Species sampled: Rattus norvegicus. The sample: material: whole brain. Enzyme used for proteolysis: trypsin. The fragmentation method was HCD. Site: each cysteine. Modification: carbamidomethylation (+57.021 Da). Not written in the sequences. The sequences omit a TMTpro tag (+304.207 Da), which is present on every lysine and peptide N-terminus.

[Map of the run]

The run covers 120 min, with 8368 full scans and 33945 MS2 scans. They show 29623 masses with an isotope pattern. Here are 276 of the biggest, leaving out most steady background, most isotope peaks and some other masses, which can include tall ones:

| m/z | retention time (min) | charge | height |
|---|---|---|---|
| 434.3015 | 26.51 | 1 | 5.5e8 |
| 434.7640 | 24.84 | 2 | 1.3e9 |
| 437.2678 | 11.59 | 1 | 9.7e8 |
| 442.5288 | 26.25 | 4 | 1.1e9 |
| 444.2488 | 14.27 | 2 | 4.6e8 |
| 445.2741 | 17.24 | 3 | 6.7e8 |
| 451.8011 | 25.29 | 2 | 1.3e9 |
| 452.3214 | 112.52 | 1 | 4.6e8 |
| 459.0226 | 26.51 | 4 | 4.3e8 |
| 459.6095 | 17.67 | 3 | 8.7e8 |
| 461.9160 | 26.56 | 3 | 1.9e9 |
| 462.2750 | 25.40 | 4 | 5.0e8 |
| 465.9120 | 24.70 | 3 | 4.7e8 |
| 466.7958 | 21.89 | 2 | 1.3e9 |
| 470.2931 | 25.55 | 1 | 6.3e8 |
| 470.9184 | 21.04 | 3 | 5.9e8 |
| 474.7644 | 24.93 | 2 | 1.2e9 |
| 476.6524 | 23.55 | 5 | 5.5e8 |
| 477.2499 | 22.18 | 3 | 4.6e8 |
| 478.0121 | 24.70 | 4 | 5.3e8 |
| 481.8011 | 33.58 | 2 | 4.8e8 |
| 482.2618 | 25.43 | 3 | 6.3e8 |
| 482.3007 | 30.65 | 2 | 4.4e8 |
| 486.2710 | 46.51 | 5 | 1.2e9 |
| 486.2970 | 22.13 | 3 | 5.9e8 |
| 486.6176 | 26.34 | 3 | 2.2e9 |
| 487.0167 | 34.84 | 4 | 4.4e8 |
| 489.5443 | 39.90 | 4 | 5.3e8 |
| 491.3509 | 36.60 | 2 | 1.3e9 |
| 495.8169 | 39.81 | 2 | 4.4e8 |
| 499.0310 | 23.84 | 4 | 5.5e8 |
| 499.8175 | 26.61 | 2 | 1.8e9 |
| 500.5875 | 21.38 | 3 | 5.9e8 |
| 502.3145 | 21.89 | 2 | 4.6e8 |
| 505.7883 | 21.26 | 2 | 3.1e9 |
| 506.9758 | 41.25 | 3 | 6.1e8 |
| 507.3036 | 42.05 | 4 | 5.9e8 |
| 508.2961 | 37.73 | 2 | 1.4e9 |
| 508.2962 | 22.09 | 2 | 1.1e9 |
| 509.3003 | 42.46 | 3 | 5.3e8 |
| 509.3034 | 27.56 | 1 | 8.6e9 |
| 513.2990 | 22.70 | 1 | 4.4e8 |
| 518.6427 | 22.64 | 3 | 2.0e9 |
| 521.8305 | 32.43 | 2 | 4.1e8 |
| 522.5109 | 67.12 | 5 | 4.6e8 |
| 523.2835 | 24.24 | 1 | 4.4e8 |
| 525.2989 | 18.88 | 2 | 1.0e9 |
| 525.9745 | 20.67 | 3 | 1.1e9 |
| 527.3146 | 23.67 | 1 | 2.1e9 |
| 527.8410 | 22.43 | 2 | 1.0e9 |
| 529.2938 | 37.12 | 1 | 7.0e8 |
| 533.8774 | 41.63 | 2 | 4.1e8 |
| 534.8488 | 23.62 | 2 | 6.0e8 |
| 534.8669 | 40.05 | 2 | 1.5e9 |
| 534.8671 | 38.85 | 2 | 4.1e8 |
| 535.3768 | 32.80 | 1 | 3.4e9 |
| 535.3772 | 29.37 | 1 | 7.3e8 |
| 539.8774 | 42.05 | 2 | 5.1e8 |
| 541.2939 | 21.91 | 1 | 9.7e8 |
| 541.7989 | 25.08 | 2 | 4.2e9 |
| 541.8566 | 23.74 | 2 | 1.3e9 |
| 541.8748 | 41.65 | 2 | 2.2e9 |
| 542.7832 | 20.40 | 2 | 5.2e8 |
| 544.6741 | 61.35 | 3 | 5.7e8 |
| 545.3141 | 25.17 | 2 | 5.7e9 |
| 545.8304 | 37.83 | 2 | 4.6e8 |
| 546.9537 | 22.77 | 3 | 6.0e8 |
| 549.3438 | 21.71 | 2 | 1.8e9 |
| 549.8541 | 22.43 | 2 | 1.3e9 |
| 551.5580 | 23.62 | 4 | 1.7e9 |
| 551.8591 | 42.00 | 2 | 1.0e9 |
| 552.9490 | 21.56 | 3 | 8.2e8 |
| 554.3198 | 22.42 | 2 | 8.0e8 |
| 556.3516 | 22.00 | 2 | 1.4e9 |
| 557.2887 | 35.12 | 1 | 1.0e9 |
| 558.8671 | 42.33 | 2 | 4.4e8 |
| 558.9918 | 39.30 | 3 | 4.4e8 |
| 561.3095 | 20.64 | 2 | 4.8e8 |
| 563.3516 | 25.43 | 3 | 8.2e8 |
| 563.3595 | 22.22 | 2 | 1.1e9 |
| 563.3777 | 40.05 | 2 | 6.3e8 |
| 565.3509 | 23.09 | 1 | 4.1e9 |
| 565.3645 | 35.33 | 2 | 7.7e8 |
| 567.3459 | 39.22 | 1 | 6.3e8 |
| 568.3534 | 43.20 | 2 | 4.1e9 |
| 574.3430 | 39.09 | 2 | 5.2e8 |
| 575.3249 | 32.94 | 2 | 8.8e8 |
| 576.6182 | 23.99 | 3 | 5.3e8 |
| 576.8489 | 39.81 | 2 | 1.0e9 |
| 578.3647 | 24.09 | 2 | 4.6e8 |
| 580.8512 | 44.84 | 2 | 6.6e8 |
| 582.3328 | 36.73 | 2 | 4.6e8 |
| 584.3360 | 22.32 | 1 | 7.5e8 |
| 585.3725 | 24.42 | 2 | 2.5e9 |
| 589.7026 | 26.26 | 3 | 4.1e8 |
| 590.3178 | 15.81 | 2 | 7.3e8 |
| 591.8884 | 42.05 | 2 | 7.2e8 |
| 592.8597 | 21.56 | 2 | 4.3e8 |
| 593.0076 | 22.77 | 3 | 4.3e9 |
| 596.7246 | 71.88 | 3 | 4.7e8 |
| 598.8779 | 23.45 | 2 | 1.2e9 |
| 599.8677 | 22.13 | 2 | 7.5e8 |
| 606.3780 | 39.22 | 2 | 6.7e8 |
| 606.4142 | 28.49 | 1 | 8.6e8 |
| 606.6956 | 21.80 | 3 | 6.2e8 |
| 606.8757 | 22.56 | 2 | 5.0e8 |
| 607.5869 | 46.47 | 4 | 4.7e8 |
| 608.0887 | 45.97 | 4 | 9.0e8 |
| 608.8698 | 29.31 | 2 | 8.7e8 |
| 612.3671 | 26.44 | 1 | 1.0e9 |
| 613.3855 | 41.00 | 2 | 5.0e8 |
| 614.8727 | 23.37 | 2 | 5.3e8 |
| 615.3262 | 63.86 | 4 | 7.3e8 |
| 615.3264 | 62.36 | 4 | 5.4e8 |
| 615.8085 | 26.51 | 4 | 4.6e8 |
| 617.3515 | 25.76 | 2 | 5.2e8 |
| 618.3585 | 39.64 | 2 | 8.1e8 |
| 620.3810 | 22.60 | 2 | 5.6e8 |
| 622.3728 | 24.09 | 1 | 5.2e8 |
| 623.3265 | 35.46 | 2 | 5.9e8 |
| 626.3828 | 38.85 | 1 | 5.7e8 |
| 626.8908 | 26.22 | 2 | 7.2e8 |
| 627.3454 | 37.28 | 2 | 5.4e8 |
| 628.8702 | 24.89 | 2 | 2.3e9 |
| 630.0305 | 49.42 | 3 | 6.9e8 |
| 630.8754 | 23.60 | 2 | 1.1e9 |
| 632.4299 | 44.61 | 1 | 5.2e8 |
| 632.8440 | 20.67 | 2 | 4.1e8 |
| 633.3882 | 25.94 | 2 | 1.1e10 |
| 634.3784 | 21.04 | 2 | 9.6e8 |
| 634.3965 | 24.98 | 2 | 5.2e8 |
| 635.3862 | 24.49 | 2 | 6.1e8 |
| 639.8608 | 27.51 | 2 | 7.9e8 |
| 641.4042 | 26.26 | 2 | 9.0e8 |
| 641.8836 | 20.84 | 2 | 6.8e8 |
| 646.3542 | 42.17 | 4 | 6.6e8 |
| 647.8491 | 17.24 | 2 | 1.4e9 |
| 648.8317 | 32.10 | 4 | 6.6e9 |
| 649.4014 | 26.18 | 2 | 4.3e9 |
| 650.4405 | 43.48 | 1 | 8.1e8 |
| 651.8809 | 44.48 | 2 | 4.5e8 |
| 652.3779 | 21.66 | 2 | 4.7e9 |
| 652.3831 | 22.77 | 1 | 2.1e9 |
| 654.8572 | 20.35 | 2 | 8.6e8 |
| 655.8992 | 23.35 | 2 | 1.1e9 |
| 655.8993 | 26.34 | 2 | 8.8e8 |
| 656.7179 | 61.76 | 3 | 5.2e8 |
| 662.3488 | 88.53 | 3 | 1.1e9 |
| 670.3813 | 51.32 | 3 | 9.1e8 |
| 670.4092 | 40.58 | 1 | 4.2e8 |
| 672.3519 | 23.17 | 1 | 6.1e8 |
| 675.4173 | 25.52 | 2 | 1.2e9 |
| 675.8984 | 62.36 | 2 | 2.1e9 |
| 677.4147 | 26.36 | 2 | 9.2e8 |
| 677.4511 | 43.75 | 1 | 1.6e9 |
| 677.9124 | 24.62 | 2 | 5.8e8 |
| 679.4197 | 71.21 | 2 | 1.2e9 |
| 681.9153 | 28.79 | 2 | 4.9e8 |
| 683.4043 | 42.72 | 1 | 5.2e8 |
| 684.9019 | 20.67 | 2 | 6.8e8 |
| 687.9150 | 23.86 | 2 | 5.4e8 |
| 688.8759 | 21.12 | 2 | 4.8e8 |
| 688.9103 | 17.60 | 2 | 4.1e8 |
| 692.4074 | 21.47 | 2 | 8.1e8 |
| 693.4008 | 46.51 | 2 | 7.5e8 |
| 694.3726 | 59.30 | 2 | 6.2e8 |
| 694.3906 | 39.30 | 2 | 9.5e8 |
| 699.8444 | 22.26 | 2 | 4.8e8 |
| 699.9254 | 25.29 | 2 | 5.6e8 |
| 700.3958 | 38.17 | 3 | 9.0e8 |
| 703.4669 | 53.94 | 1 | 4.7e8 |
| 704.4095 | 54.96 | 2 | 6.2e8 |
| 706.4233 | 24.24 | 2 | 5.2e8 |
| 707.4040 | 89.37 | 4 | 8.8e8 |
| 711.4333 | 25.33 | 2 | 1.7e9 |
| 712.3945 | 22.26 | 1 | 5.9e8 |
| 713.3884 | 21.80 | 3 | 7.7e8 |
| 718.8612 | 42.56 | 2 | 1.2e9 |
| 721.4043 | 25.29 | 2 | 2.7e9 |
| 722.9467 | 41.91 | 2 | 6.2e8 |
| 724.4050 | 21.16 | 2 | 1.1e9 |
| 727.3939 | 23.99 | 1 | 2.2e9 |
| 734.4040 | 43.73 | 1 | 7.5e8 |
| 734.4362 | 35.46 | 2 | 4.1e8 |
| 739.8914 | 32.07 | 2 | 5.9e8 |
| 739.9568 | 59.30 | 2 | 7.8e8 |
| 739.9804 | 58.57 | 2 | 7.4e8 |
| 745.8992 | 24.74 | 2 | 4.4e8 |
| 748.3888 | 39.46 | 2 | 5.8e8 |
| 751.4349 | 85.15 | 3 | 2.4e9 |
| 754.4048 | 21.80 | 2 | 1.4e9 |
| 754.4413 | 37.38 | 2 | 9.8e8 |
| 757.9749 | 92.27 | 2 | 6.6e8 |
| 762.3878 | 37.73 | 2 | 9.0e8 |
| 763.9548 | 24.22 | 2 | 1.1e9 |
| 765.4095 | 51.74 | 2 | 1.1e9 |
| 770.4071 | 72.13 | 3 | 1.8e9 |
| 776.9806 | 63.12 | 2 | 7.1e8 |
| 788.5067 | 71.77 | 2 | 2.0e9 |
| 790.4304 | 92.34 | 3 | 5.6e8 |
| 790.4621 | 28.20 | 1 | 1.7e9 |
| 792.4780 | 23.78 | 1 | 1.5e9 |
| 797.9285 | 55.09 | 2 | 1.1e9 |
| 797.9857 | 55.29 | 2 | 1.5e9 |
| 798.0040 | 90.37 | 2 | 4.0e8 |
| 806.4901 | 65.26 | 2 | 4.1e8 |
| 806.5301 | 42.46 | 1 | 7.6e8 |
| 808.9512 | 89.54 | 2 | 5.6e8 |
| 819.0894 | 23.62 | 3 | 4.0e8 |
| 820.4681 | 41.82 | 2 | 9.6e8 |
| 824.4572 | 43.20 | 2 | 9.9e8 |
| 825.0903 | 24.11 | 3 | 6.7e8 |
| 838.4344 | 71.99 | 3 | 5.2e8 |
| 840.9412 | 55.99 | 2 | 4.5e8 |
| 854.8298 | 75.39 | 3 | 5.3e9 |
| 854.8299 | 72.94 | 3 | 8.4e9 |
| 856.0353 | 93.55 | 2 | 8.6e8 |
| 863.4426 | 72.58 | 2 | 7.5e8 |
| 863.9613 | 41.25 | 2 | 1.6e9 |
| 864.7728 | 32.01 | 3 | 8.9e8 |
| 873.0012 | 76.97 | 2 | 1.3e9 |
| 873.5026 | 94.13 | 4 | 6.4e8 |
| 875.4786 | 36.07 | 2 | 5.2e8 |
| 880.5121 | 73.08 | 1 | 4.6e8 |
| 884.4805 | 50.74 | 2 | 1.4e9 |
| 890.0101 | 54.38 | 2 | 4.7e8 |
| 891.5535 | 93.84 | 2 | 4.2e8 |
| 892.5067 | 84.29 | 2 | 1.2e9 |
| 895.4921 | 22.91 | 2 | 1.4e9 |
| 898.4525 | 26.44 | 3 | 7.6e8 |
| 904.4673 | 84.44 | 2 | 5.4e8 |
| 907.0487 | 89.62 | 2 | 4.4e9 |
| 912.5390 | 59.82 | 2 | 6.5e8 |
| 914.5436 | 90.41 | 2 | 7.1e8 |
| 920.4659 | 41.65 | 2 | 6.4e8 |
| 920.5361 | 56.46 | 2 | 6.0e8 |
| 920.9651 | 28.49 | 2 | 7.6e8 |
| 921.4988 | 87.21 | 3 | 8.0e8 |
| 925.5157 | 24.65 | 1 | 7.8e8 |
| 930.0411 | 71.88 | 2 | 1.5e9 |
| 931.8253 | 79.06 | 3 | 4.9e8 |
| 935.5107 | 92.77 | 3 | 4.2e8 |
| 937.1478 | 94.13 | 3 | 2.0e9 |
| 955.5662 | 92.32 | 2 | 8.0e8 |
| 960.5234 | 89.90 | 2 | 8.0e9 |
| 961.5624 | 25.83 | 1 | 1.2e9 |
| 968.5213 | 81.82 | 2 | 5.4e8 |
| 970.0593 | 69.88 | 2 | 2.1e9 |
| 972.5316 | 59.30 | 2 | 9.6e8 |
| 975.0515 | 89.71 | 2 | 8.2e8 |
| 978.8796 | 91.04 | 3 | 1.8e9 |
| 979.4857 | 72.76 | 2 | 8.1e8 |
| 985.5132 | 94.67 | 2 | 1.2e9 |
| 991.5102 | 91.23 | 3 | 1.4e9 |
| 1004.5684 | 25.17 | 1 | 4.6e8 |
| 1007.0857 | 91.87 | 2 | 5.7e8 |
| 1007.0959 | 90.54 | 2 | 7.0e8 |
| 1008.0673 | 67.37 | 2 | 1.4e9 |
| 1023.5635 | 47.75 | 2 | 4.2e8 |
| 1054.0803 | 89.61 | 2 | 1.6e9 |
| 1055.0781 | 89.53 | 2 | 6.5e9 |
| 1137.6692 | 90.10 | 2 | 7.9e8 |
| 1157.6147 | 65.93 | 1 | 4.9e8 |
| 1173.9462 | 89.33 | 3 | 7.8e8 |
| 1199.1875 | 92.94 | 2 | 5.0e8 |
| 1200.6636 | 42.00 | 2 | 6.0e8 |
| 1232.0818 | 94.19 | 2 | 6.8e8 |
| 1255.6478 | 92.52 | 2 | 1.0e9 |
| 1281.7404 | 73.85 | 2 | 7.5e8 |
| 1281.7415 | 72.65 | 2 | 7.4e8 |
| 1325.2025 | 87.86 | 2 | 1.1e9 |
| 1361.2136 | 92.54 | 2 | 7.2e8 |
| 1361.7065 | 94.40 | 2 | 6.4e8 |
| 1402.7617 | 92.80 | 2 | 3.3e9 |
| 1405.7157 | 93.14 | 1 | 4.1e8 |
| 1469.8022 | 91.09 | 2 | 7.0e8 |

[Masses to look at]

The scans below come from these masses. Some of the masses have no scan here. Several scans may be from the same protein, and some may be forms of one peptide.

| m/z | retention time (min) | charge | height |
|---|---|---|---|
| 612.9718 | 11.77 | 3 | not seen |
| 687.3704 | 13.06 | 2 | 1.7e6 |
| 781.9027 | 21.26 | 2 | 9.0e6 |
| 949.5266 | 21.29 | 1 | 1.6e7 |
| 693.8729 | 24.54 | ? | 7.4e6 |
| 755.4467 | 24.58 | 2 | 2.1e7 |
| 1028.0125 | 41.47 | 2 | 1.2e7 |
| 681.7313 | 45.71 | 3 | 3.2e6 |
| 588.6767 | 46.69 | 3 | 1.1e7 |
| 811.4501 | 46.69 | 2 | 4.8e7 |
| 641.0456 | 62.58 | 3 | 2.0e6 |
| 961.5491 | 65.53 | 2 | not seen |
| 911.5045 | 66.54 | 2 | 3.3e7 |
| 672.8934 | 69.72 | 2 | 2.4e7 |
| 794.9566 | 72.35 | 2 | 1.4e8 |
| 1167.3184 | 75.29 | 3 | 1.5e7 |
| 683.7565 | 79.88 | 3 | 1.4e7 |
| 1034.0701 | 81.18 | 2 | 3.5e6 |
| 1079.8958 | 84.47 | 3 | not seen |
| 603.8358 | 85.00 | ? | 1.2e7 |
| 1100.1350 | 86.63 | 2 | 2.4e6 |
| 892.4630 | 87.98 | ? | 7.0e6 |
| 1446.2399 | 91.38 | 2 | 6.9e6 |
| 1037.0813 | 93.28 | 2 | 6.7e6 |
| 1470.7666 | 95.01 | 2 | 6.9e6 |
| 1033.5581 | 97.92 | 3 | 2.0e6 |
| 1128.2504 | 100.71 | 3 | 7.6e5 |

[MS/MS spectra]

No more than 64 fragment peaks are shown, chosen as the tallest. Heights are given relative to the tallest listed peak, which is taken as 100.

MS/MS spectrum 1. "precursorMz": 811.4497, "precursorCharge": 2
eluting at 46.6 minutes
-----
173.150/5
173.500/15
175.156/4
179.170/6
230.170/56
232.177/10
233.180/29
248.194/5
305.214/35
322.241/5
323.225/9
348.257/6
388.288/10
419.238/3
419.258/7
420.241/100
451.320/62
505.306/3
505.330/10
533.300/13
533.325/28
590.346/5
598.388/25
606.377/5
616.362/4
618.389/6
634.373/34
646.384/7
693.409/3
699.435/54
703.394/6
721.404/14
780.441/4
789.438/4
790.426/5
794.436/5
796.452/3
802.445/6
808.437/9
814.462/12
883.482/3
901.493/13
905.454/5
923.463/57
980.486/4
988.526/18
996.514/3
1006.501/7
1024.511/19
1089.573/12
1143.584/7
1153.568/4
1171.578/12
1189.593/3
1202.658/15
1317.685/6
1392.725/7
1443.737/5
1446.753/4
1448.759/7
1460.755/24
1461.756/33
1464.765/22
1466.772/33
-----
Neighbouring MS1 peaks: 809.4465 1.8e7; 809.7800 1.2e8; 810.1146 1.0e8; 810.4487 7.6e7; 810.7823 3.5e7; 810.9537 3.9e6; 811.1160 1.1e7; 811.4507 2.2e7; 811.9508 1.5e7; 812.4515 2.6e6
Ranking:
1. DLTSSDTFK 0.99
Source protein: Ryanodine receptor 2 (Ryr2, B0LPN4)
Peak annotations: tag ion 305.214; b1 420.241; y1 451.320; a2 505.330; b2 533.325; y2 598.388; a3 606.377; b3-H2O 616.362; b3 634.373; a4 693.409; y3 699.435; b4-H2O 703.394; b4 721.404; a5 780.441; b5-H2O 790.426; y4-H2O 796.452; p-H2O++ 802.445; b5 808.437; y4 814.462; y5-H2O 883.482; y5 901.493; b6-H2O 905.454; b6 923.463; y6 988.526; a7 996.514; b7-H2O 1006.501; b7 1024.511; y7 1089.573; a8 1143.584; b8-H2O 1153.568; b8 1171.578; y8 1202.658

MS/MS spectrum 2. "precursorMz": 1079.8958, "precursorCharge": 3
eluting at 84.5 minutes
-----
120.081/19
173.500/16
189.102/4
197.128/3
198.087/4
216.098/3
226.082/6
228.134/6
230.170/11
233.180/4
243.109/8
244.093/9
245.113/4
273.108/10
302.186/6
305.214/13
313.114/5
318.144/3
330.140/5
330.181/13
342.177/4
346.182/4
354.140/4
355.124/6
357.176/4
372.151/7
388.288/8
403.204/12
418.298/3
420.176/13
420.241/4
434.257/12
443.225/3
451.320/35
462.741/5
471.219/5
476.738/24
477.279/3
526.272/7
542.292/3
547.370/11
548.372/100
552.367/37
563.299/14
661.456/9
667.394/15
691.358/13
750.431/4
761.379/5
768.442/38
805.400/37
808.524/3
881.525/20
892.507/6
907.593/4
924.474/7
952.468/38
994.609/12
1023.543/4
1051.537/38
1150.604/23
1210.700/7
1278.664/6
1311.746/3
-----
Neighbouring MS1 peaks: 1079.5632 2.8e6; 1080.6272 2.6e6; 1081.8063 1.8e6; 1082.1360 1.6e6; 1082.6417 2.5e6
Ranking:
1. EEQNFVVQNEINNM(ox)SFLITDTK 0.99
Source protein: Ryanodine receptor 2 (Ryr2, B0LPN4)
Peak annotations: imm(F) 120.081; NE-CO internal 216.098; NE-H2O internal 226.082; VQ internal 228.134; QN internal 243.109; NE internal 244.093; tag ion 305.214; VQN internal 342.177; EQN-H2O internal 354.140; NEI internal 357.176; EQN internal 372.151; b1 434.257; y1 451.320; VQNE internal 471.219; y2 552.367; b2 563.299; y3 667.394; b3 691.358; y4-H2O 750.431; y4 768.442; b4 805.400; y5 881.525; a5 924.474; b5 952.468; y6 994.609; a6 1023.543; b6 1051.537; b7 1150.604; y8-H2O 1210.700; b8 1278.664; y9-CH4SO 1311.746

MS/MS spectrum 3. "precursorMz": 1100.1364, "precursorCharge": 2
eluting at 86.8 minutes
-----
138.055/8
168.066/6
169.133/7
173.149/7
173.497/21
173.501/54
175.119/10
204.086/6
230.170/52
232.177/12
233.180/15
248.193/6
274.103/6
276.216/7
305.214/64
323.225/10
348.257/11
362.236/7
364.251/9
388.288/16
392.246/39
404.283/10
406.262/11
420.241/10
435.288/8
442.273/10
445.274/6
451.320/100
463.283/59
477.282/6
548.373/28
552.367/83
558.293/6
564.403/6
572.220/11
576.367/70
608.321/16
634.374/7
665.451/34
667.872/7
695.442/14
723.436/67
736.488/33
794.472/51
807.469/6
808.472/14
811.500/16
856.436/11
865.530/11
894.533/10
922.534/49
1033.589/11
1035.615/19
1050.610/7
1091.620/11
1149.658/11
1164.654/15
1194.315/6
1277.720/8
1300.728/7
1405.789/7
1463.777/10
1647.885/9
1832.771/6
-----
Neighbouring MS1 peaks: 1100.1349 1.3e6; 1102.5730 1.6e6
Ranking:
1. SALFAQLNQGEAITK 0.99
Source protein: Adenylyl cyclase-associated protein 2 (Cap2, P52481)
Peak annotations: tag ion 305.214; a1 364.251; b1 392.246; a2 435.288; b2-H2O 445.274; y1 451.320; b2 463.283; a3 548.373; y2 552.367; b3 576.367; y3 665.451; a4 695.442; b4 723.436; y4 736.488; b5 794.472; y5 865.530; a6 894.533; b6 922.534; y7-NH3 1033.589; b7 1035.615; y7 1050.610; p-NH3++ 1091.620; b8 1149.658; y8 1164.654; b9 1277.720; y10 1405.789; b11 1463.777

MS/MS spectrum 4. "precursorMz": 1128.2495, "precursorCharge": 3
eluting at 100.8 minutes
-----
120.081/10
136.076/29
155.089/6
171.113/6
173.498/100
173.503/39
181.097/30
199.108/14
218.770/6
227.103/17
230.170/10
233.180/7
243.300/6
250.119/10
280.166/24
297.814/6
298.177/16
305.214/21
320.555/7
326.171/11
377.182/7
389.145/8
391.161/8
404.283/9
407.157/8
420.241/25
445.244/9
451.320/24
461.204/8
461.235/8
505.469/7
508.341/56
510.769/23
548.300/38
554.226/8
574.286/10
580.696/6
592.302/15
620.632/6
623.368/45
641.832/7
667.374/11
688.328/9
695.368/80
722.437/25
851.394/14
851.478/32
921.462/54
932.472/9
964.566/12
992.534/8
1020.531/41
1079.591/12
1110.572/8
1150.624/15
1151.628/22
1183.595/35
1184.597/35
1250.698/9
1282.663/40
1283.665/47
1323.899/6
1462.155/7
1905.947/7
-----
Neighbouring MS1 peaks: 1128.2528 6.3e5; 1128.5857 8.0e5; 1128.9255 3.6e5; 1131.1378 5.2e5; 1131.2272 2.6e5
Ranking:
1. DQFPEVYVPTVFENYVADIEVDGK with an M+1 precursor 0.90
Peak annotations: imm(F) 120.081; imm(Y) 136.076; VA internal 171.113; PT-H2O internal 181.097; PT internal 199.108; PE internal 227.103; VPT-H2O internal 280.166; VPT internal 298.177; tag ion 305.214; PEV internal 326.171; NYV internal 377.182; ENY-H2O internal 389.145; FEN internal 391.161; ENY internal 407.157; b1 420.241; PTVF internal 445.244; y1 451.320; y2 508.341; b2 548.300; FENY internal 554.226; PTVFE internal 574.286; y3 623.368; a3 667.374; PTVFEN internal 688.328; b3 695.368; y4 722.437; y5 851.478; b5 921.462; y6 964.566; a6 992.534; b6 1020.531; y7 1079.591; y8 1150.624; y8 iso1 1151.628; b7 1183.595; b7 iso1 1184.597; b8 1282.663; b8 iso1 1283.665

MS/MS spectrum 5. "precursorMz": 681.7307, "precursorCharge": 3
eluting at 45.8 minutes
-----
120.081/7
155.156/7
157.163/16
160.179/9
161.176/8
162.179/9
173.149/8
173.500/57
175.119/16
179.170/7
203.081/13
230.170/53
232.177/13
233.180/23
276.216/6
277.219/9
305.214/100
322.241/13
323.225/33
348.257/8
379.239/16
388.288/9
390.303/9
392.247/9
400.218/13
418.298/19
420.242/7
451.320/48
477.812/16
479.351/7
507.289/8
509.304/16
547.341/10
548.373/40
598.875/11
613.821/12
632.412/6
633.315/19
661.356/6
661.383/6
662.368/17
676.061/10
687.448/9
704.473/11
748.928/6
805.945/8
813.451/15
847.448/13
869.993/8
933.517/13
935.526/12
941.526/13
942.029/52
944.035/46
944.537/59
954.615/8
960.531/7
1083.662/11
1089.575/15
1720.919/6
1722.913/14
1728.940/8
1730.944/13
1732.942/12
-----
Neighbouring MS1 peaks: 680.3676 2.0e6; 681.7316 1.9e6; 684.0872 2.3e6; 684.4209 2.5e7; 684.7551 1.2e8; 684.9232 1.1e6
Ranking:
1. LENGELEHIRPK 0.99
Source protein: Platelet-activating factor acetylhydrolase IB subunit alpha1 (Pafah1b3, O35263)
Peak annotations: tag ion 305.214; a1 390.303; b1 418.298; y1 451.320; y5++ 477.812; b2 547.341; y2 548.373; y7++ 598.875; b8++ 613.821; b9-H2O++ 661.356; b3 661.383; p-NH3+++ 676.061; y3-NH3 687.448; y3 704.473; y10++ 748.928; y11++ 813.451; b5 847.448; y5 954.615; b6 960.531; y6 1083.662; b7 1089.575

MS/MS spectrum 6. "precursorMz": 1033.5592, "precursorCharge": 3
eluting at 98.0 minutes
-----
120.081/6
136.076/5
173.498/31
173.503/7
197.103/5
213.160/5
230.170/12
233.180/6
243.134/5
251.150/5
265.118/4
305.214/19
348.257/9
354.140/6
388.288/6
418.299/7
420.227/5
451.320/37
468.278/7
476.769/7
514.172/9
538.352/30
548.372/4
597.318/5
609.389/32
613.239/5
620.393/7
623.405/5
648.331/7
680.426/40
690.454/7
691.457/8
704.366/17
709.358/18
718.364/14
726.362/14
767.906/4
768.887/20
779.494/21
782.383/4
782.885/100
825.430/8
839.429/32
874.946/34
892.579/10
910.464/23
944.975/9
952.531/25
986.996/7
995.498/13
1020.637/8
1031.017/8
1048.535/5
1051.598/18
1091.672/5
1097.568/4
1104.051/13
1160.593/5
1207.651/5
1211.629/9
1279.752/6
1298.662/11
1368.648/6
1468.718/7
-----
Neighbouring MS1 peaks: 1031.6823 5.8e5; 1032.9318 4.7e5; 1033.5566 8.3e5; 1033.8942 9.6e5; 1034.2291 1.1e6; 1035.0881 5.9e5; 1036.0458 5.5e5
Ranking:
1. YEELIVCSHEIAASTAQLVAASK 0.99
Source protein: Huntingtin-interacting protein 1-related protein (Hip1r, Q99PW9)
Peak annotations: imm(Y) 136.076; IV internal 213.160; EL internal 243.134; tag ion 305.214; SHE internal 354.140; y1 451.320; b1 468.278; CSHE internal 514.172; y2 538.352; b2 597.318; y3 609.389; y4 680.426; b9-H2O++ 709.358; b9++ 718.364; b3 726.362; y5 779.494; b10++ 782.885; b11++ 839.429; b12++ 874.946; y6 892.579; b13++ 910.464; b14-H2O++ 944.975; b5 952.531; b15-H2O++ 995.498; y7 1020.637; b16-H2O++ 1031.017; b6 1051.598; y8 1091.672; b17++ 1104.051; b18++ 1160.593; b7 1211.629; y10 1279.752; b8 1298.662

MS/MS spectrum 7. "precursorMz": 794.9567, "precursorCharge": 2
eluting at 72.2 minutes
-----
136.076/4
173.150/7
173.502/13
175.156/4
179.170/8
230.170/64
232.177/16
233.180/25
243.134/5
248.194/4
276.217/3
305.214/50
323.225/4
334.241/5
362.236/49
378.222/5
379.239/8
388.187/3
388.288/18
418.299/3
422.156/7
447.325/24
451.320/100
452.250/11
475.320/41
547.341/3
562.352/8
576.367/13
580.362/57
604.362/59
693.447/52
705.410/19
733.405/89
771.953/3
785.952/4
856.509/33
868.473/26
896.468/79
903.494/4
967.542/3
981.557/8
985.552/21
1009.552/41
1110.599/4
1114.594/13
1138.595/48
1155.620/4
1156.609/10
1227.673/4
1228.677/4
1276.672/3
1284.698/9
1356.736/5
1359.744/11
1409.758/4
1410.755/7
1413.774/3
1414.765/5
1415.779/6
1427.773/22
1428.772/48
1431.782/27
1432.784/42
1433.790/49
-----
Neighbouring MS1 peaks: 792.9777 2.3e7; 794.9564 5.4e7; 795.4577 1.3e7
Ranking:
1. GLEEYLEK 0.99
Source protein: Sorting nexin-27 (Snx27, Q8K4V4)
Peak annotations: imm(Y) 136.076; LE internal 243.134; tag ion 305.214; a1 334.241; b1 362.236; EEY internal 422.156; a2 447.325; y1 451.320; b2 475.320; y2-H2O 562.352; a3 576.367; y2 580.362; b3 604.362; y3 693.447; a4 705.410; b4 733.405; p-H2O++ 785.952; y4 856.509; a5 868.473; b5 896.468; y5-H2O 967.542; a6 981.557; y5 985.552; b6 1009.552; a7 1110.599; y6 1114.594; b7 1138.595; y7 1227.673; y7 iso1 1228.677

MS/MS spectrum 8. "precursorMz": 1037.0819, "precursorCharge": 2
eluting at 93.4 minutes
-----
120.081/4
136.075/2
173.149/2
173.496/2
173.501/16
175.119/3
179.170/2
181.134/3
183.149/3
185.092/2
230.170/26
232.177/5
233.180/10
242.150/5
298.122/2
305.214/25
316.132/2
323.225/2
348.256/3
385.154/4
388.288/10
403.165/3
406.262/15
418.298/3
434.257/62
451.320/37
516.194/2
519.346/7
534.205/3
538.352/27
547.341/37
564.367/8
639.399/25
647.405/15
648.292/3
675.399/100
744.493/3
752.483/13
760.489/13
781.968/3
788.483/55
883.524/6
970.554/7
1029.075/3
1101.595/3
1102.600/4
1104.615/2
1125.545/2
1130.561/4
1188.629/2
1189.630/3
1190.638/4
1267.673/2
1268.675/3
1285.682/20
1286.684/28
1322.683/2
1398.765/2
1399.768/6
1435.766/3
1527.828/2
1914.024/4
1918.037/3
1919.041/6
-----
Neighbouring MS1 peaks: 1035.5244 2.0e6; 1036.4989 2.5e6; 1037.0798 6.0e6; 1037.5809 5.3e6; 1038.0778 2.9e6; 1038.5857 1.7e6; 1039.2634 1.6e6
Ranking:
1. ELQLPSMSMLTSK 0.99
Source protein: E3 ubiquitin-protein ligase HUWE1 (Huwe1, P51593)
Peak annotations: PS internal 185.092; LQ internal 242.150; PSM-H2O internal 298.122; tag ion 305.214; PSM internal 316.132; PSMS internal 403.165; a1 406.262; b1 434.257; y1 451.320; a2 519.346; PSMSM internal 534.205; y2 538.352; b2 547.341; y3 639.399; a3 647.405; b3 675.399; y4 752.483; a4 760.489; b4 788.483; y5 883.524; y6 970.554; y7 1101.595; y7 iso1 1102.600; y8 1188.629; y8 iso1 1189.630; b8 1190.638; y9-H2O 1267.673; y9-H2O iso1 1268.675; y9 1285.682; y9 iso1 1286.684; y10 1398.765

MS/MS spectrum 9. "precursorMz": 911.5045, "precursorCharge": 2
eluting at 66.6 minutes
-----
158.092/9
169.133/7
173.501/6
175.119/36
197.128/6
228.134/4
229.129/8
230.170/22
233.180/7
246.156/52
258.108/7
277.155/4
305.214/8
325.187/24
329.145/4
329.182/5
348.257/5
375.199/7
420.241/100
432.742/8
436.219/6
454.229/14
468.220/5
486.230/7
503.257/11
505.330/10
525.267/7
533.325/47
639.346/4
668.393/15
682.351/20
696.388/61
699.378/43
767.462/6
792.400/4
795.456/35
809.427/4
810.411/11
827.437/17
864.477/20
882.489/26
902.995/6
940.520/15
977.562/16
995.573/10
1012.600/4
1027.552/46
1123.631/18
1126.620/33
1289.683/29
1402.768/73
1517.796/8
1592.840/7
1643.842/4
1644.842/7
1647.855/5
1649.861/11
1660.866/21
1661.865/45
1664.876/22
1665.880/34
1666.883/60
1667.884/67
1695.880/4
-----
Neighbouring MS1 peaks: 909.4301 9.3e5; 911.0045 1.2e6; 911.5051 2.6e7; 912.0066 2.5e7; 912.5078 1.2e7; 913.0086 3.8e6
Ranking:
1. DLYVSIQPVQEAR 0.99
Source protein: RNA 3'-terminal phosphate cyclase (Rtca, A0A8I6AF49)
Peak annotations: y1-NH3 158.092; PV-CO internal 169.133; y1 175.119; PV internal 197.128; VQ internal 228.134; y2-NH3 229.129; y2 246.156; QE internal 258.108; LY internal 277.155; tag ion 305.214; QPV internal 325.187; QEA internal 329.145; SIQ internal 329.182; y3 375.199; b1 420.241; PVQE internal 454.229; y4-NH3 486.230; y4 503.257; a2 505.330; PVQEA internal 525.267; b2 533.325; a3 668.393; y6-NH3 682.351; b3 696.388; y6 699.378; a4 767.462; b4 795.456; y7-H2O 809.427; y7-NH3 810.411; y7 827.437; b5-H2O 864.477; b5 882.489; p-NH3++ 902.995; y8 940.520; b6-H2O 977.562; b6 995.573; y9 1027.552; b7 1123.631; y10 1126.620; y11 1289.683; y12 1402.768

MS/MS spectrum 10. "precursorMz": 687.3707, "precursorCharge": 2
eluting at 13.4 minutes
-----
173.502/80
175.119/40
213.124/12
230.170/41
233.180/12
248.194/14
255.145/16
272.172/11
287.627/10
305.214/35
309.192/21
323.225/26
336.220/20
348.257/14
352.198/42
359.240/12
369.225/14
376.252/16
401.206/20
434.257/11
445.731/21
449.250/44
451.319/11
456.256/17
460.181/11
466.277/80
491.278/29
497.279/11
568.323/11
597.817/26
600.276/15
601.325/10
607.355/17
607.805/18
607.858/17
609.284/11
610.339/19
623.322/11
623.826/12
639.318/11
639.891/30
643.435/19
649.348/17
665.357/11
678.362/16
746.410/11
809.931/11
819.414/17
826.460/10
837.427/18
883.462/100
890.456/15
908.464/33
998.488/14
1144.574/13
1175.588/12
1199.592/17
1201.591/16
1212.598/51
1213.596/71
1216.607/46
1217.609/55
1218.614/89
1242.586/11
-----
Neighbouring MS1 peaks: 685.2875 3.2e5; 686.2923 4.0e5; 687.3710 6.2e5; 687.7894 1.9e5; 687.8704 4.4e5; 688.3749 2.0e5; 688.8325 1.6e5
Ranking:
1. ADGTTSAPPPR 0.99
Source protein: E3 ubiquitin-protein ligase HUWE1 (Huwe1, P51593)
Peak annotations: y1 175.119; y2-NH3 255.145; y2 272.172; tag ion 305.214; a1 348.257; y3-NH3 352.198; y3 369.225; b1 376.252; y4-NH3 449.250; y4 466.277; b2 491.278; b4 649.348; p-H2O++ 678.362; b6-H2O 819.414; b6 837.427; y9 883.462; b7-H2O 890.456; b7 908.464; y10 998.488

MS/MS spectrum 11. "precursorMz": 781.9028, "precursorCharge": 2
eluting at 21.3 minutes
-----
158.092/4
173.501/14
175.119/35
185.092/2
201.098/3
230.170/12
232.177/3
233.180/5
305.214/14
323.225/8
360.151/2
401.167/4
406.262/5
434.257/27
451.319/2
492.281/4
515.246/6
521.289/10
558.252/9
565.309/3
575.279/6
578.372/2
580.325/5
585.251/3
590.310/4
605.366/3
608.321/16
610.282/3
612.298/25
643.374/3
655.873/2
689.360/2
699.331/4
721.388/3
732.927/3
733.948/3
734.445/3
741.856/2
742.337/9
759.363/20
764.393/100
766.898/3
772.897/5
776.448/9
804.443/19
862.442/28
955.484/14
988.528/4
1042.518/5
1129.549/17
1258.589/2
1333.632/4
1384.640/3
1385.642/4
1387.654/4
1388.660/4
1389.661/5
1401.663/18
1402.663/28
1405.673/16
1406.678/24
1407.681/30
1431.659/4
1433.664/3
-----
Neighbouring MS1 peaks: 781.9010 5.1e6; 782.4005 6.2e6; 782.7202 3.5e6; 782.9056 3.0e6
Ranking:
1. ESSPVPSPTSDR 0.99
Source protein: Spectrin beta chain (Sptbn1, A6JQC5)
Peak annotations: y1-NH3 158.092; y1 175.119; tag ion 305.214; y3-NH3 360.151; PTSD internal 401.167; a1 406.262; b1 434.257; b2 521.289; y5-NH3 558.252; y5 575.279; a3 580.325; PSPTSD internal 585.251; b3-H2O 590.310; b3 608.321; y7-NH3 742.337; y7 759.363; p-H2O++ 772.897; a5 776.448; b5 804.443; y9 955.484; b7 988.528; y10 1042.518; y11 1129.549

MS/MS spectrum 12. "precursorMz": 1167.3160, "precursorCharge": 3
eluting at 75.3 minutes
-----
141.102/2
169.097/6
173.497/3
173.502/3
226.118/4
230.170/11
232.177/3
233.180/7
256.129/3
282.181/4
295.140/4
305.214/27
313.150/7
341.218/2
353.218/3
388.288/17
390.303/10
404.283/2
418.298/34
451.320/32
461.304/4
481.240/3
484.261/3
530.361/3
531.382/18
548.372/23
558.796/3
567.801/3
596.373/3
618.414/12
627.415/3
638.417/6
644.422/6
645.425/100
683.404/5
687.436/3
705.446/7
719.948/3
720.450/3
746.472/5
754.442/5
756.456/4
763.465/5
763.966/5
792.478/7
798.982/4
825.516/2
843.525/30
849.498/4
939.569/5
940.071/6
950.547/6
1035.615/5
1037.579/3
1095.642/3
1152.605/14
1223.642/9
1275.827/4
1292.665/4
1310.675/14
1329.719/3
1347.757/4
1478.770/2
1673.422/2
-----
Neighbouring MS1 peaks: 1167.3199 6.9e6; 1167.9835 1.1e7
Ranking:
1. LLSSSGTSDASPAGSPALASYKPTPPK 0.99
Source protein: Coiled-coil domain containing 92 (Ccdc92, D3ZBX9)
Peak annotations: PA-CO internal 141.102; PA internal 169.097; PAG internal 226.118; ASP internal 256.129; PAL internal 282.181; tag ion 305.214; SPAG internal 313.150; PALA internal 353.218; a1 390.303; b1 418.298; y1 451.320; PAGSPA internal 481.240; y2-H2O 530.361; b2 531.382; y2 548.372; YK internal 596.373; b3 618.414; y3-H2O 627.415; y6++ 638.417; y3 645.425; SYK internal 683.404; b4-H2O 687.436; b4 705.446; y7++ 719.948; y7++ iso1 720.450; y4 746.472; ASYK internal 754.442; y8++ 763.465; y8++ iso1 763.966; b5 792.478; y9++ 798.982; y5-H2O 825.516; y5 843.525; b6 849.498; y12++ 939.569; y12++ iso1 940.071; b7 950.547; b8 1037.579; y16++ 1095.642; b9 1152.605; b10 1223.642; y6 1275.827; b11-H2O 1292.665; b11 1310.675; b13 1478.770

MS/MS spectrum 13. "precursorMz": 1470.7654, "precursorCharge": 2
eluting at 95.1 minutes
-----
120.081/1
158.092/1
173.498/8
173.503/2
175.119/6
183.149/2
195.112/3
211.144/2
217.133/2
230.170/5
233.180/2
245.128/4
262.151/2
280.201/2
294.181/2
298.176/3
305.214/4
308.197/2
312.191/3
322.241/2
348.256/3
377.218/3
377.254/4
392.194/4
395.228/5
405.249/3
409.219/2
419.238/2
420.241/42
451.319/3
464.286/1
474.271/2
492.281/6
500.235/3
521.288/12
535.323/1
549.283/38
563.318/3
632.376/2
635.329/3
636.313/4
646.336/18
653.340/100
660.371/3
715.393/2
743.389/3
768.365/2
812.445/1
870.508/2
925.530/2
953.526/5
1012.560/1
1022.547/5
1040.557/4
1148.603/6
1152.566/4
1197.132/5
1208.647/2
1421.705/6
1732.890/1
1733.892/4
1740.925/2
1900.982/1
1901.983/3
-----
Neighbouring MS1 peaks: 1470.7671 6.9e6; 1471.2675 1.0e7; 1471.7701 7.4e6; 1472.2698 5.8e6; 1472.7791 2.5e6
Ranking:
1. DEPPPLSPAPLTPATPSSLDPFFSR 0.99
Source protein: E3 ubiquitin-protein ligase HUWE1 (Huwe1, P51593)
Peak annotations: imm(F) 120.081; y1-NH3 158.092; y1 175.119; PL-CO internal 183.149; PP internal 195.112; PL internal 211.144; PF-CO internal 217.133; PF internal 245.128; y2 262.151; PLT-H2O internal 294.181; PLS internal 298.176; tag ion 305.214; PPL internal 308.197; PLT internal 312.191; y3-NH3 392.194; PPLS internal 395.228; PPPL internal 405.249; y3 409.219; b1 420.241; PPPLS internal 492.281; PSSLD internal 500.235; a2 521.288; b2 549.283; PPLSPA internal 563.318; y5-H2O 635.329; y5-NH3 636.313; b3 646.336; y5 653.340; a4 715.393; b4 743.389; y6 768.365; a6 925.530; b6 953.526; a7 1012.560; b7-H2O 1022.547; b7 1040.557; y10 1152.566; b9 1208.647; y13 1421.705; y16 1732.890; y18 1900.982

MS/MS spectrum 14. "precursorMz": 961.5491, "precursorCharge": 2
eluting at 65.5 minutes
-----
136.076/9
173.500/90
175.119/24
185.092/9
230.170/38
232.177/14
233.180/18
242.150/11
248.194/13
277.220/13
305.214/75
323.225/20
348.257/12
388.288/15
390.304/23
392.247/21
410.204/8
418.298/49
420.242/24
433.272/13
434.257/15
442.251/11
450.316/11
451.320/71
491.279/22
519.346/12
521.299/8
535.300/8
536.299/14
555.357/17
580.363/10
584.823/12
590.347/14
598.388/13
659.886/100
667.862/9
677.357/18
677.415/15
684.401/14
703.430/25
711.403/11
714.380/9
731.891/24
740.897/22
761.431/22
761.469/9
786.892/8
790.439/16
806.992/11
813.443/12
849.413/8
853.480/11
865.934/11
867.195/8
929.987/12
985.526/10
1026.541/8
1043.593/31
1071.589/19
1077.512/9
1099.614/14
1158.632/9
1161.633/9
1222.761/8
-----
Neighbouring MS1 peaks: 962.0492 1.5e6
Ranking:
1. IHEETALLMEK 0.99
Source protein: Ubiquitin carboxyl-terminal hydrolase 8 (Usp8, D3ZN39)
Peak annotations: tag ion 305.214; a1 390.304; b1 418.298; y1 451.320; b2 555.357; y2 580.363; b3 684.401; y3 711.403; b4 813.443; b6 985.526

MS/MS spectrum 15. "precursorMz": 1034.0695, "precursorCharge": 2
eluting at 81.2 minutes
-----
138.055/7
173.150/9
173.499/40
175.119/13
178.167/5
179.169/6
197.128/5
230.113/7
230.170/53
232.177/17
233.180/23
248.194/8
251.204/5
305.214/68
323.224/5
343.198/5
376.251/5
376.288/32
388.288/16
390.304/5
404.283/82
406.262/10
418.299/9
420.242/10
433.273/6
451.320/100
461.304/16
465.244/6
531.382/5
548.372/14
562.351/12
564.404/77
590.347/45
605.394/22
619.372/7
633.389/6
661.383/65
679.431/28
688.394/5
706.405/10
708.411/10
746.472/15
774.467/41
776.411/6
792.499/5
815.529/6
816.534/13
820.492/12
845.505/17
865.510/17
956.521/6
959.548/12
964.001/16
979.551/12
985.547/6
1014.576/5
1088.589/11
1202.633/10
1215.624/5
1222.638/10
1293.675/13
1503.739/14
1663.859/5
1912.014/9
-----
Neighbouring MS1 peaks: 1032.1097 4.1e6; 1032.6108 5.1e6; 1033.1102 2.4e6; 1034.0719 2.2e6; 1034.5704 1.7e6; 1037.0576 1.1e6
Ranking:
1. VGEAIANENWDLK 0.99
Source protein: Alpha-catulin (Ctnnal1, D4A739)
Peak annotations: tag ion 305.214; a1 376.288; b1 404.283; y1 451.320; b2 461.304; a3 562.351; y2 564.404; b3 590.347; a4 633.389; b4 661.383; y3 679.431; a5 746.472; b5 774.467; b6 845.505; y4 865.510; b7 959.548; y5 979.551; b8 1088.589; b9 1202.633; y7 1222.638; y8 1293.675; b11 1503.739; y12 1663.859

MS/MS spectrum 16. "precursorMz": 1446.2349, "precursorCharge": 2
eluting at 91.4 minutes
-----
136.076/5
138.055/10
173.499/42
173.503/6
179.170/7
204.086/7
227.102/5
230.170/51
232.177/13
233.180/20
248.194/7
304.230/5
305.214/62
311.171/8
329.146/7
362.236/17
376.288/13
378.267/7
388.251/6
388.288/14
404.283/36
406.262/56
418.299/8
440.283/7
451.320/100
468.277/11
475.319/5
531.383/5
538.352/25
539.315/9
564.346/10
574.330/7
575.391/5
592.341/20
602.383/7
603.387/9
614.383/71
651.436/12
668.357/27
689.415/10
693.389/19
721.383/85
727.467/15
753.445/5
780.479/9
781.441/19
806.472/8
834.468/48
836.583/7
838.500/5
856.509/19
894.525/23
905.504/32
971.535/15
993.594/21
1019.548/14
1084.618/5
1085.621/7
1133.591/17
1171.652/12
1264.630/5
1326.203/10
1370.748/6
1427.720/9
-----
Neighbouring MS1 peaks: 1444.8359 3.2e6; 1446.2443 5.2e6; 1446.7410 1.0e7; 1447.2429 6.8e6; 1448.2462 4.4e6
Ranking:
1. TWELANNMQEAQSIDEIYK 0.99
Source protein: COP9 signalosome complex subunit 5 (Cops5, F7EUU4)
Peak annotations: imm(Y) 136.076; tag ion 305.214; QEA internal 329.146; a1 378.267; b1 406.262; y1 451.320; a2 564.346; b2-H2O 574.330; b2 592.341; y2 614.383; a3 693.389; b3 721.383; y3 727.467; a4 806.472; b4 834.468; y4-H2O 838.500; y4 856.509; b5 905.504; y5 971.535; b6 1019.548; y6 1084.618; y6 iso1 1085.621; b7 1133.591; y7 1171.652; b8 1264.630; y9 1370.748

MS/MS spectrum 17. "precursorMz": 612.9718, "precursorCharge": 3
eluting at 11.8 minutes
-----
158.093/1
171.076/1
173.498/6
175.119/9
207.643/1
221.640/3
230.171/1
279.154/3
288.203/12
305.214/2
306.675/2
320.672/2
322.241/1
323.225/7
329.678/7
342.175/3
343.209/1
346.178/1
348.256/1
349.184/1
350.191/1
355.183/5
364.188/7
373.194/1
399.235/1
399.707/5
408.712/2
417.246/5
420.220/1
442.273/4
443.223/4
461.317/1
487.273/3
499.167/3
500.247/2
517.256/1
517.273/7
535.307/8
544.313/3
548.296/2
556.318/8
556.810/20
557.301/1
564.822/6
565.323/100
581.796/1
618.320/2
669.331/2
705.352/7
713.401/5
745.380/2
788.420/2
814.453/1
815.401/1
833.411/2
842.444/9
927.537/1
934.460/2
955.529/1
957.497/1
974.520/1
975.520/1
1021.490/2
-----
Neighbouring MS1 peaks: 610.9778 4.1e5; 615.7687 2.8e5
Ranking:
1. HDTSASTQSTPASSR 0.99
Source protein: Spectrin beta chain (Sptbn1, A6JQC5)
Peak annotations: y1-NH3 158.093; y1 175.119; b1++ 221.640; b2++ 279.154; tag ion 305.214; b3-H2O++ 320.672; b3++ 329.678; y3 349.184; b4-H2O++ 364.188; b4++ 373.194; b5-H2O++ 399.707; b5++ 408.712; y4 420.220; b1 442.273; b6-H2O++ 443.223; y5-NH3 500.247; y5 517.273; b2 557.301; y6 618.320; y7 705.352; b4 745.380; y8-H2O 815.401; y8 833.411; y9 934.460; y10 1021.490

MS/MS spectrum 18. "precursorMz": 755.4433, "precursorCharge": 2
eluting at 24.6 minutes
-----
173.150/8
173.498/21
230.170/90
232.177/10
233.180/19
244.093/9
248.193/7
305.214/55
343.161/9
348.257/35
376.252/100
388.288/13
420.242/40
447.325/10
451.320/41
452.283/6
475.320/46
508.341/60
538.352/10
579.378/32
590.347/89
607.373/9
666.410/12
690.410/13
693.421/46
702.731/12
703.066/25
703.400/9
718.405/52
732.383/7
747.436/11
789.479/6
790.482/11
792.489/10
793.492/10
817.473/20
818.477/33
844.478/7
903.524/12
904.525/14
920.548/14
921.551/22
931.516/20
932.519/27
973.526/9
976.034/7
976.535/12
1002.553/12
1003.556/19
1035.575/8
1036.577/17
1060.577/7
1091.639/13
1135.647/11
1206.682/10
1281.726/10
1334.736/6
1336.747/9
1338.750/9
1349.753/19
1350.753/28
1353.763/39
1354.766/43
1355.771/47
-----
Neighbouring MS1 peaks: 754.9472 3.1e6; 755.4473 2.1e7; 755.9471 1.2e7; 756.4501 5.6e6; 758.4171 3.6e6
Ranking:
1. AVDQVNAGK 0.90
Source protein: Coiled-coil domain containing 92 (Ccdc92, D3ZBX9)
Peak annotations: DQ internal 244.093; tag ion 305.214; VDQ internal 343.161; a1 348.257; b1 376.252; a2 447.325; y1 451.320; b2 475.320; y2 508.341; y3 579.378; b3 590.347; a4 690.410; y4 693.421; b4 718.405; a5 789.479; y5 792.489; b5 817.473; y6-NH3 903.524; y6-NH3 iso1 904.525; y6 920.548; b6 931.516; b7 1002.553; y7 1035.575

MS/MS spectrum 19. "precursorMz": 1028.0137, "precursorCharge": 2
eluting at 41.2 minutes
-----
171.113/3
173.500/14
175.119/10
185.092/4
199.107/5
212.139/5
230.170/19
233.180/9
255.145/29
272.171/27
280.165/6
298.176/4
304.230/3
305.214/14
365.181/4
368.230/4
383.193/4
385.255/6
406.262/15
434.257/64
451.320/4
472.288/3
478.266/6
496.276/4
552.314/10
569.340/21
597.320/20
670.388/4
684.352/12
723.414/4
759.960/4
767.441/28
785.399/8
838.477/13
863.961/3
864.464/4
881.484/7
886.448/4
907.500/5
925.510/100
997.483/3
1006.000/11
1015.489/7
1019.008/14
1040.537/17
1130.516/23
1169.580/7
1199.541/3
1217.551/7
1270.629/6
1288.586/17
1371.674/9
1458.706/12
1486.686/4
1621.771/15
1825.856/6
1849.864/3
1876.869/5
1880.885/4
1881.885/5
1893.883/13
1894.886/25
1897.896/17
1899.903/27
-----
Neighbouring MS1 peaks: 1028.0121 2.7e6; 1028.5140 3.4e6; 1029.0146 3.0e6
Ranking:
1. EYSTTEDSAPTPSLPR 0.99
Source protein: Microtubule-associated protein 9 (Map9, D3ZAG3)
Peak annotations: PT-CO internal 171.113; y1 175.119; PS internal 185.092; PT internal 199.107; y2-NH3 255.145; y2 272.171; PSL-H2O internal 280.165; PSL internal 298.176; tag ion 305.214; y3-NH3 368.230; PTPS internal 383.193; y3 385.255; a1 406.262; b1 434.257; y4 472.288; PTPSL internal 496.276; y5-NH3 552.314; y5 569.340; b2 597.320; y6 670.388; b3 684.352; y7 767.441; b4 785.399; y8 838.477; b5 886.448; y9-H2O 907.500; y9 925.510; b6-H2O 997.483; b6 1015.489; p-H2O++ 1019.008; y10 1040.537; b7 1130.516; y11 1169.580; b8-H2O 1199.541; b8 1217.551; y12 1270.629; b9 1288.586; y13 1371.674; y14 1458.706; b11 1486.686; y15 1621.771

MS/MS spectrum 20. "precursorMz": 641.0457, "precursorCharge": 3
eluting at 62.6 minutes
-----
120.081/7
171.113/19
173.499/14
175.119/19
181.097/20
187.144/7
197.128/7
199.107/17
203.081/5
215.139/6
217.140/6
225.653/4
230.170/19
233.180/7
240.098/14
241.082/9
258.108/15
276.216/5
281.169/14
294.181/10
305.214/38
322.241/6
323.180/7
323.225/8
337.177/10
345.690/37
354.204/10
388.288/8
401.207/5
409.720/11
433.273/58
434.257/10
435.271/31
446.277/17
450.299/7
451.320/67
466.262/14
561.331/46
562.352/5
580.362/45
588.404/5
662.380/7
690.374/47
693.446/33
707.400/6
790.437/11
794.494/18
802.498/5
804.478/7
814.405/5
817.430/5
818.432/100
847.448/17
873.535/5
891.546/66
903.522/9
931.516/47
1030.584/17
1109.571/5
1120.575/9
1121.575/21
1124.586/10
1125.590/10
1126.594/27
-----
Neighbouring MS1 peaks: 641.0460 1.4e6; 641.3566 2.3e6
Ranking:
1. QQEQLVPTLEK 0.99
Source protein: Fatty acid synthase (Fasn, P12785)
Peak annotations: PT-CO internal 171.113; PT-H2O internal 181.097; TL-CO internal 187.144; VP internal 197.128; PT internal 199.107; TL internal 215.139; QE-H2O internal 240.098; QE internal 258.108; tag ion 305.214; b1 433.273; y5++ 446.277; y1 451.320; b2 561.331; y2-H2O 562.352; y2 580.362; a3 662.380; b3 690.374; y3 693.446; a4 790.437; y4 794.494; b4 818.432; y5-H2O 873.535; y5 891.546; a5 903.522; b5 931.516; b6 1030.584

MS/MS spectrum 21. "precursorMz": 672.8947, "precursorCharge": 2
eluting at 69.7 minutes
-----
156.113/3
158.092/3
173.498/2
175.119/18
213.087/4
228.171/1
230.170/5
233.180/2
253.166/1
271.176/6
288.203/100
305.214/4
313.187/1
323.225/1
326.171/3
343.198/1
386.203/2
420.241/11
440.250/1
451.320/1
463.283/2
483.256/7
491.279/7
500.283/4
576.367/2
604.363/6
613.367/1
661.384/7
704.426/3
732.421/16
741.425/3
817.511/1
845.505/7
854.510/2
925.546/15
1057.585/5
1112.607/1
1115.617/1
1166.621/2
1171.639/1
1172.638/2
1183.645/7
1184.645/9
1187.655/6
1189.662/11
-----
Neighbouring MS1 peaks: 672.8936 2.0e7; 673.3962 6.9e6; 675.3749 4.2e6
Ranking:
1. DALGALPDLR 0.99
Source protein: Immunoglobulin superfamily containing leucine-rich repeat protein 2 (Islr2, M0R4G0)
Peak annotations: y1-NH3 158.092; y1 175.119; PD internal 213.087; y2-NH3 271.176; y2 288.203; tag ion 305.214; ALGA internal 313.187; LPD internal 326.171; y3-NH3 386.203; b1 420.241; y4-NH3 483.256; b2 491.279; y4 500.283; a3 576.367; b3 604.363; y5 613.367; b4 661.384; a5 704.426; b5 732.421; y7 741.425; a6 817.511; b6 845.505; y8 854.510; y9 925.546; b8 1057.585

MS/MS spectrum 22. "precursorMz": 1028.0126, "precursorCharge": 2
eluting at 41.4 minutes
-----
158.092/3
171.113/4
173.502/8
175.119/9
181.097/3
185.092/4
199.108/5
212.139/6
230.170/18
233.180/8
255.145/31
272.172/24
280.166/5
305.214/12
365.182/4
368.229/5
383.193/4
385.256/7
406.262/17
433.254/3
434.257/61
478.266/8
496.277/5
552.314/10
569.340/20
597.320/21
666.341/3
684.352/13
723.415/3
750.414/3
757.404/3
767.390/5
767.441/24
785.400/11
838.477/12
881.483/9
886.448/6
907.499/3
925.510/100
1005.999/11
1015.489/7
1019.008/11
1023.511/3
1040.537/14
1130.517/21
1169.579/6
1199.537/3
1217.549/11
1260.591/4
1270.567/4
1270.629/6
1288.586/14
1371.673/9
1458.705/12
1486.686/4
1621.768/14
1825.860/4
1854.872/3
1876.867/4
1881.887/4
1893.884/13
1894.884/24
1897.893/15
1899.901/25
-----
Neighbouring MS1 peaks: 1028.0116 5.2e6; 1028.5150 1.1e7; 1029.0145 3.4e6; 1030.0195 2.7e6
The same precursor as scan 19 and at about the same time. Shared peaks include that scan's y8, y9, y10, y11, y12, y13, y14 and y15.
Ranking:
1. EYSTTEDSAPTPSLPR 0.99
Source protein: Microtubule-associated protein 9 (Map9, D3ZAG3)
Peak annotations: y1-NH3 158.092; PT-CO internal 171.113; y1 175.119; PT-H2O internal 181.097; PS internal 185.092; PT internal 199.108; y2-NH3 255.145; y2 272.172; tag ion 305.214; y3-NH3 368.229; PTPS internal 383.193; y3 385.256; a1 406.262; b1 434.257; PTPSL internal 496.277; y5-NH3 552.314; y5 569.340; b2 597.320; b3-H2O 666.341; b3 684.352; y7-NH3 750.414; a4 757.404; b4-H2O 767.390; y7 767.441; b4 785.400; y8 838.477; b5 886.448; y9-H2O 907.499; y9 925.510; b6 1015.489; p-H2O++ 1019.008; y10-NH3 1023.511; y10 1040.537; b7 1130.517; y11 1169.579; b8-H2O 1199.537; b8 1217.549; a9 1260.591; b9-H2O 1270.567; y12 1270.629; b9 1288.586; y13 1371.673; y14 1458.705; b11 1486.686; y15 1621.768

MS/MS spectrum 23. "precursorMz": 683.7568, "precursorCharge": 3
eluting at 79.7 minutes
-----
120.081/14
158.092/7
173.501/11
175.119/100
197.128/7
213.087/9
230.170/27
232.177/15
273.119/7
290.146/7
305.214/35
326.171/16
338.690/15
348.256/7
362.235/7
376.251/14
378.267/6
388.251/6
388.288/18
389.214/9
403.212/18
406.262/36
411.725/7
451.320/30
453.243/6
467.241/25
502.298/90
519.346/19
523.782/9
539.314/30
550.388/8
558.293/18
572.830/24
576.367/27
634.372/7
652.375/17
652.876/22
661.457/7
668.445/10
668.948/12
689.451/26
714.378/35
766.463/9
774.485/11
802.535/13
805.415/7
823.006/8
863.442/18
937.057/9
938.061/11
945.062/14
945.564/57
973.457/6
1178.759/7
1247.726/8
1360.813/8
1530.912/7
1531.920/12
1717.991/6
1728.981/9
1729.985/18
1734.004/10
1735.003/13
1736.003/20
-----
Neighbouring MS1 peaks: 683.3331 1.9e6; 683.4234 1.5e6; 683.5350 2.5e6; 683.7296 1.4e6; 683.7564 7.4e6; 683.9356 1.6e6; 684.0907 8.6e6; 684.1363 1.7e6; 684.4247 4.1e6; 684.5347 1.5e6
Ranking:
1. TIGILTKPDLVDR 0.99
Source protein: Interferon-induced GTP-binding protein Mx1 (Mx1, P18588) (or a close relative)
Peak annotations: y1-NH3 158.092; y1 175.119; y2-NH3 273.119; y2 290.146; tag ion 305.214; PDL internal 326.171; a1 378.267; y3 389.214; b1 406.262; y4 502.298; b2 519.346; b3 576.367; a4 661.457; b7++ 668.445; b7++ iso1 668.948; b4 689.451; y6 714.378; b9++ 774.485; b5 802.535; y8 1247.726; y9 1360.813; y11 1530.912; y11 iso1 1531.920

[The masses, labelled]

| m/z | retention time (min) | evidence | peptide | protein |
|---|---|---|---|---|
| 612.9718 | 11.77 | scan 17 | HDTSASTQSTPASSR | Sptbn1 |
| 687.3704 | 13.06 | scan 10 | ADGTTSAPPPR | Huwe1 |
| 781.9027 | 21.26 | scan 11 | ESSPVPSPTSDR | Sptbn1 |
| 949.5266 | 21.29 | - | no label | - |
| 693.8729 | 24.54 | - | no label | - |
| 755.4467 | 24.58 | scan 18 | AVDQVNAGK | Ccdc92 |
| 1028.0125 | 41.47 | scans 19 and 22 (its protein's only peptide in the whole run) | EYSTTEDSAPTPSLPR | Map9 (rests on one peptide) |
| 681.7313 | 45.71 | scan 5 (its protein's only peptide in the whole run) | LENGELEHIRPK | Pafah1b3 (rests on one peptide) |
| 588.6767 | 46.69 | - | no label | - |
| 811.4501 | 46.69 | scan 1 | DLTSSDTFK | Ryr2 |
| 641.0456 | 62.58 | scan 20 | QQEQLVPTLEK | Fasn |
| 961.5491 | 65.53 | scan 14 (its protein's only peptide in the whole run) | IHEETALLMEK | Usp8 (rests on one peptide) |
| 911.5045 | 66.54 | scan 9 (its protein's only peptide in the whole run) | DLYVSIQPVQEAR | Rtca (rests on one peptide) |
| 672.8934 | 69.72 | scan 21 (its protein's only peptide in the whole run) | DALGALPDLR | Islr2 (rests on one peptide) |
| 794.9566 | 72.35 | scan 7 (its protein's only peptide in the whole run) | GLEEYLEK | Snx27 (rests on one peptide) |
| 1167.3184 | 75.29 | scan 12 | LLSSSGTSDASPAGSPALASYKPTPPK | Ccdc92 |
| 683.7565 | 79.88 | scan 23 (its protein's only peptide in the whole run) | TIGILTKPDLVDR | Mx1 (or a close relative) (rests on one peptide) |
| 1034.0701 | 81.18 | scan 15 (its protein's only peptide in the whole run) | VGEAIANENWDLK | Ctnnal1 (rests on one peptide) |
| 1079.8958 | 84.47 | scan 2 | EEQNFVVQNEINNM(ox)SFLITDTK | Ryr2 |
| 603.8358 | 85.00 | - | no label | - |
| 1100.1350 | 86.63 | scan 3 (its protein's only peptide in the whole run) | SALFAQLNQGEAITK | Cap2 (rests on one peptide) |
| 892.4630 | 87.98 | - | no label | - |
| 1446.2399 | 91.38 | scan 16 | TWELANNMQEAQSIDEIYK | Cops5 |
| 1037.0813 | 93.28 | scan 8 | ELQLPSMSMLTSK | Huwe1 |
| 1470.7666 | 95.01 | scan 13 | DEPPPLSPAPLTPATPSSLDPFFSR | Huwe1 |
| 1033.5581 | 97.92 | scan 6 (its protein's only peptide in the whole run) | YEELIVCSHEIAASTAQLVAASK | Hip1r (rests on one peptide) |
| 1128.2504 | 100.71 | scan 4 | DQFPEVYVPTVFENYVADIEVDGK with an M+1 precursor | - |

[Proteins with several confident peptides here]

- Scans 1 and 2: 2 peptides of Ryanodine receptor 2 (Ryr2, B0LPN4). These scans cover residues 3407-3428 and 4013-4021 of its 4955 residues.
- Scans 8, 10 and 13: 3 peptides of E3 ubiquitin-protein ligase HUWE1 (Huwe1, P51593). These scans cover residues 783-793, 3782-3794 and 3993-4017 of its 4454 residues.
- Scans 11 and 17: 2 peptides of Spectrin beta chain (Sptbn1, A6JQC5). These scans cover residues 2162-2173 and 2310-2324 of its 2363 residues.
- Scans 12 and 18: 2 peptides of Coiled-coil domain containing 92 (Ccdc92, D3ZBX9). These scans cover residues 163-189 and 305-313 of its 325 residues.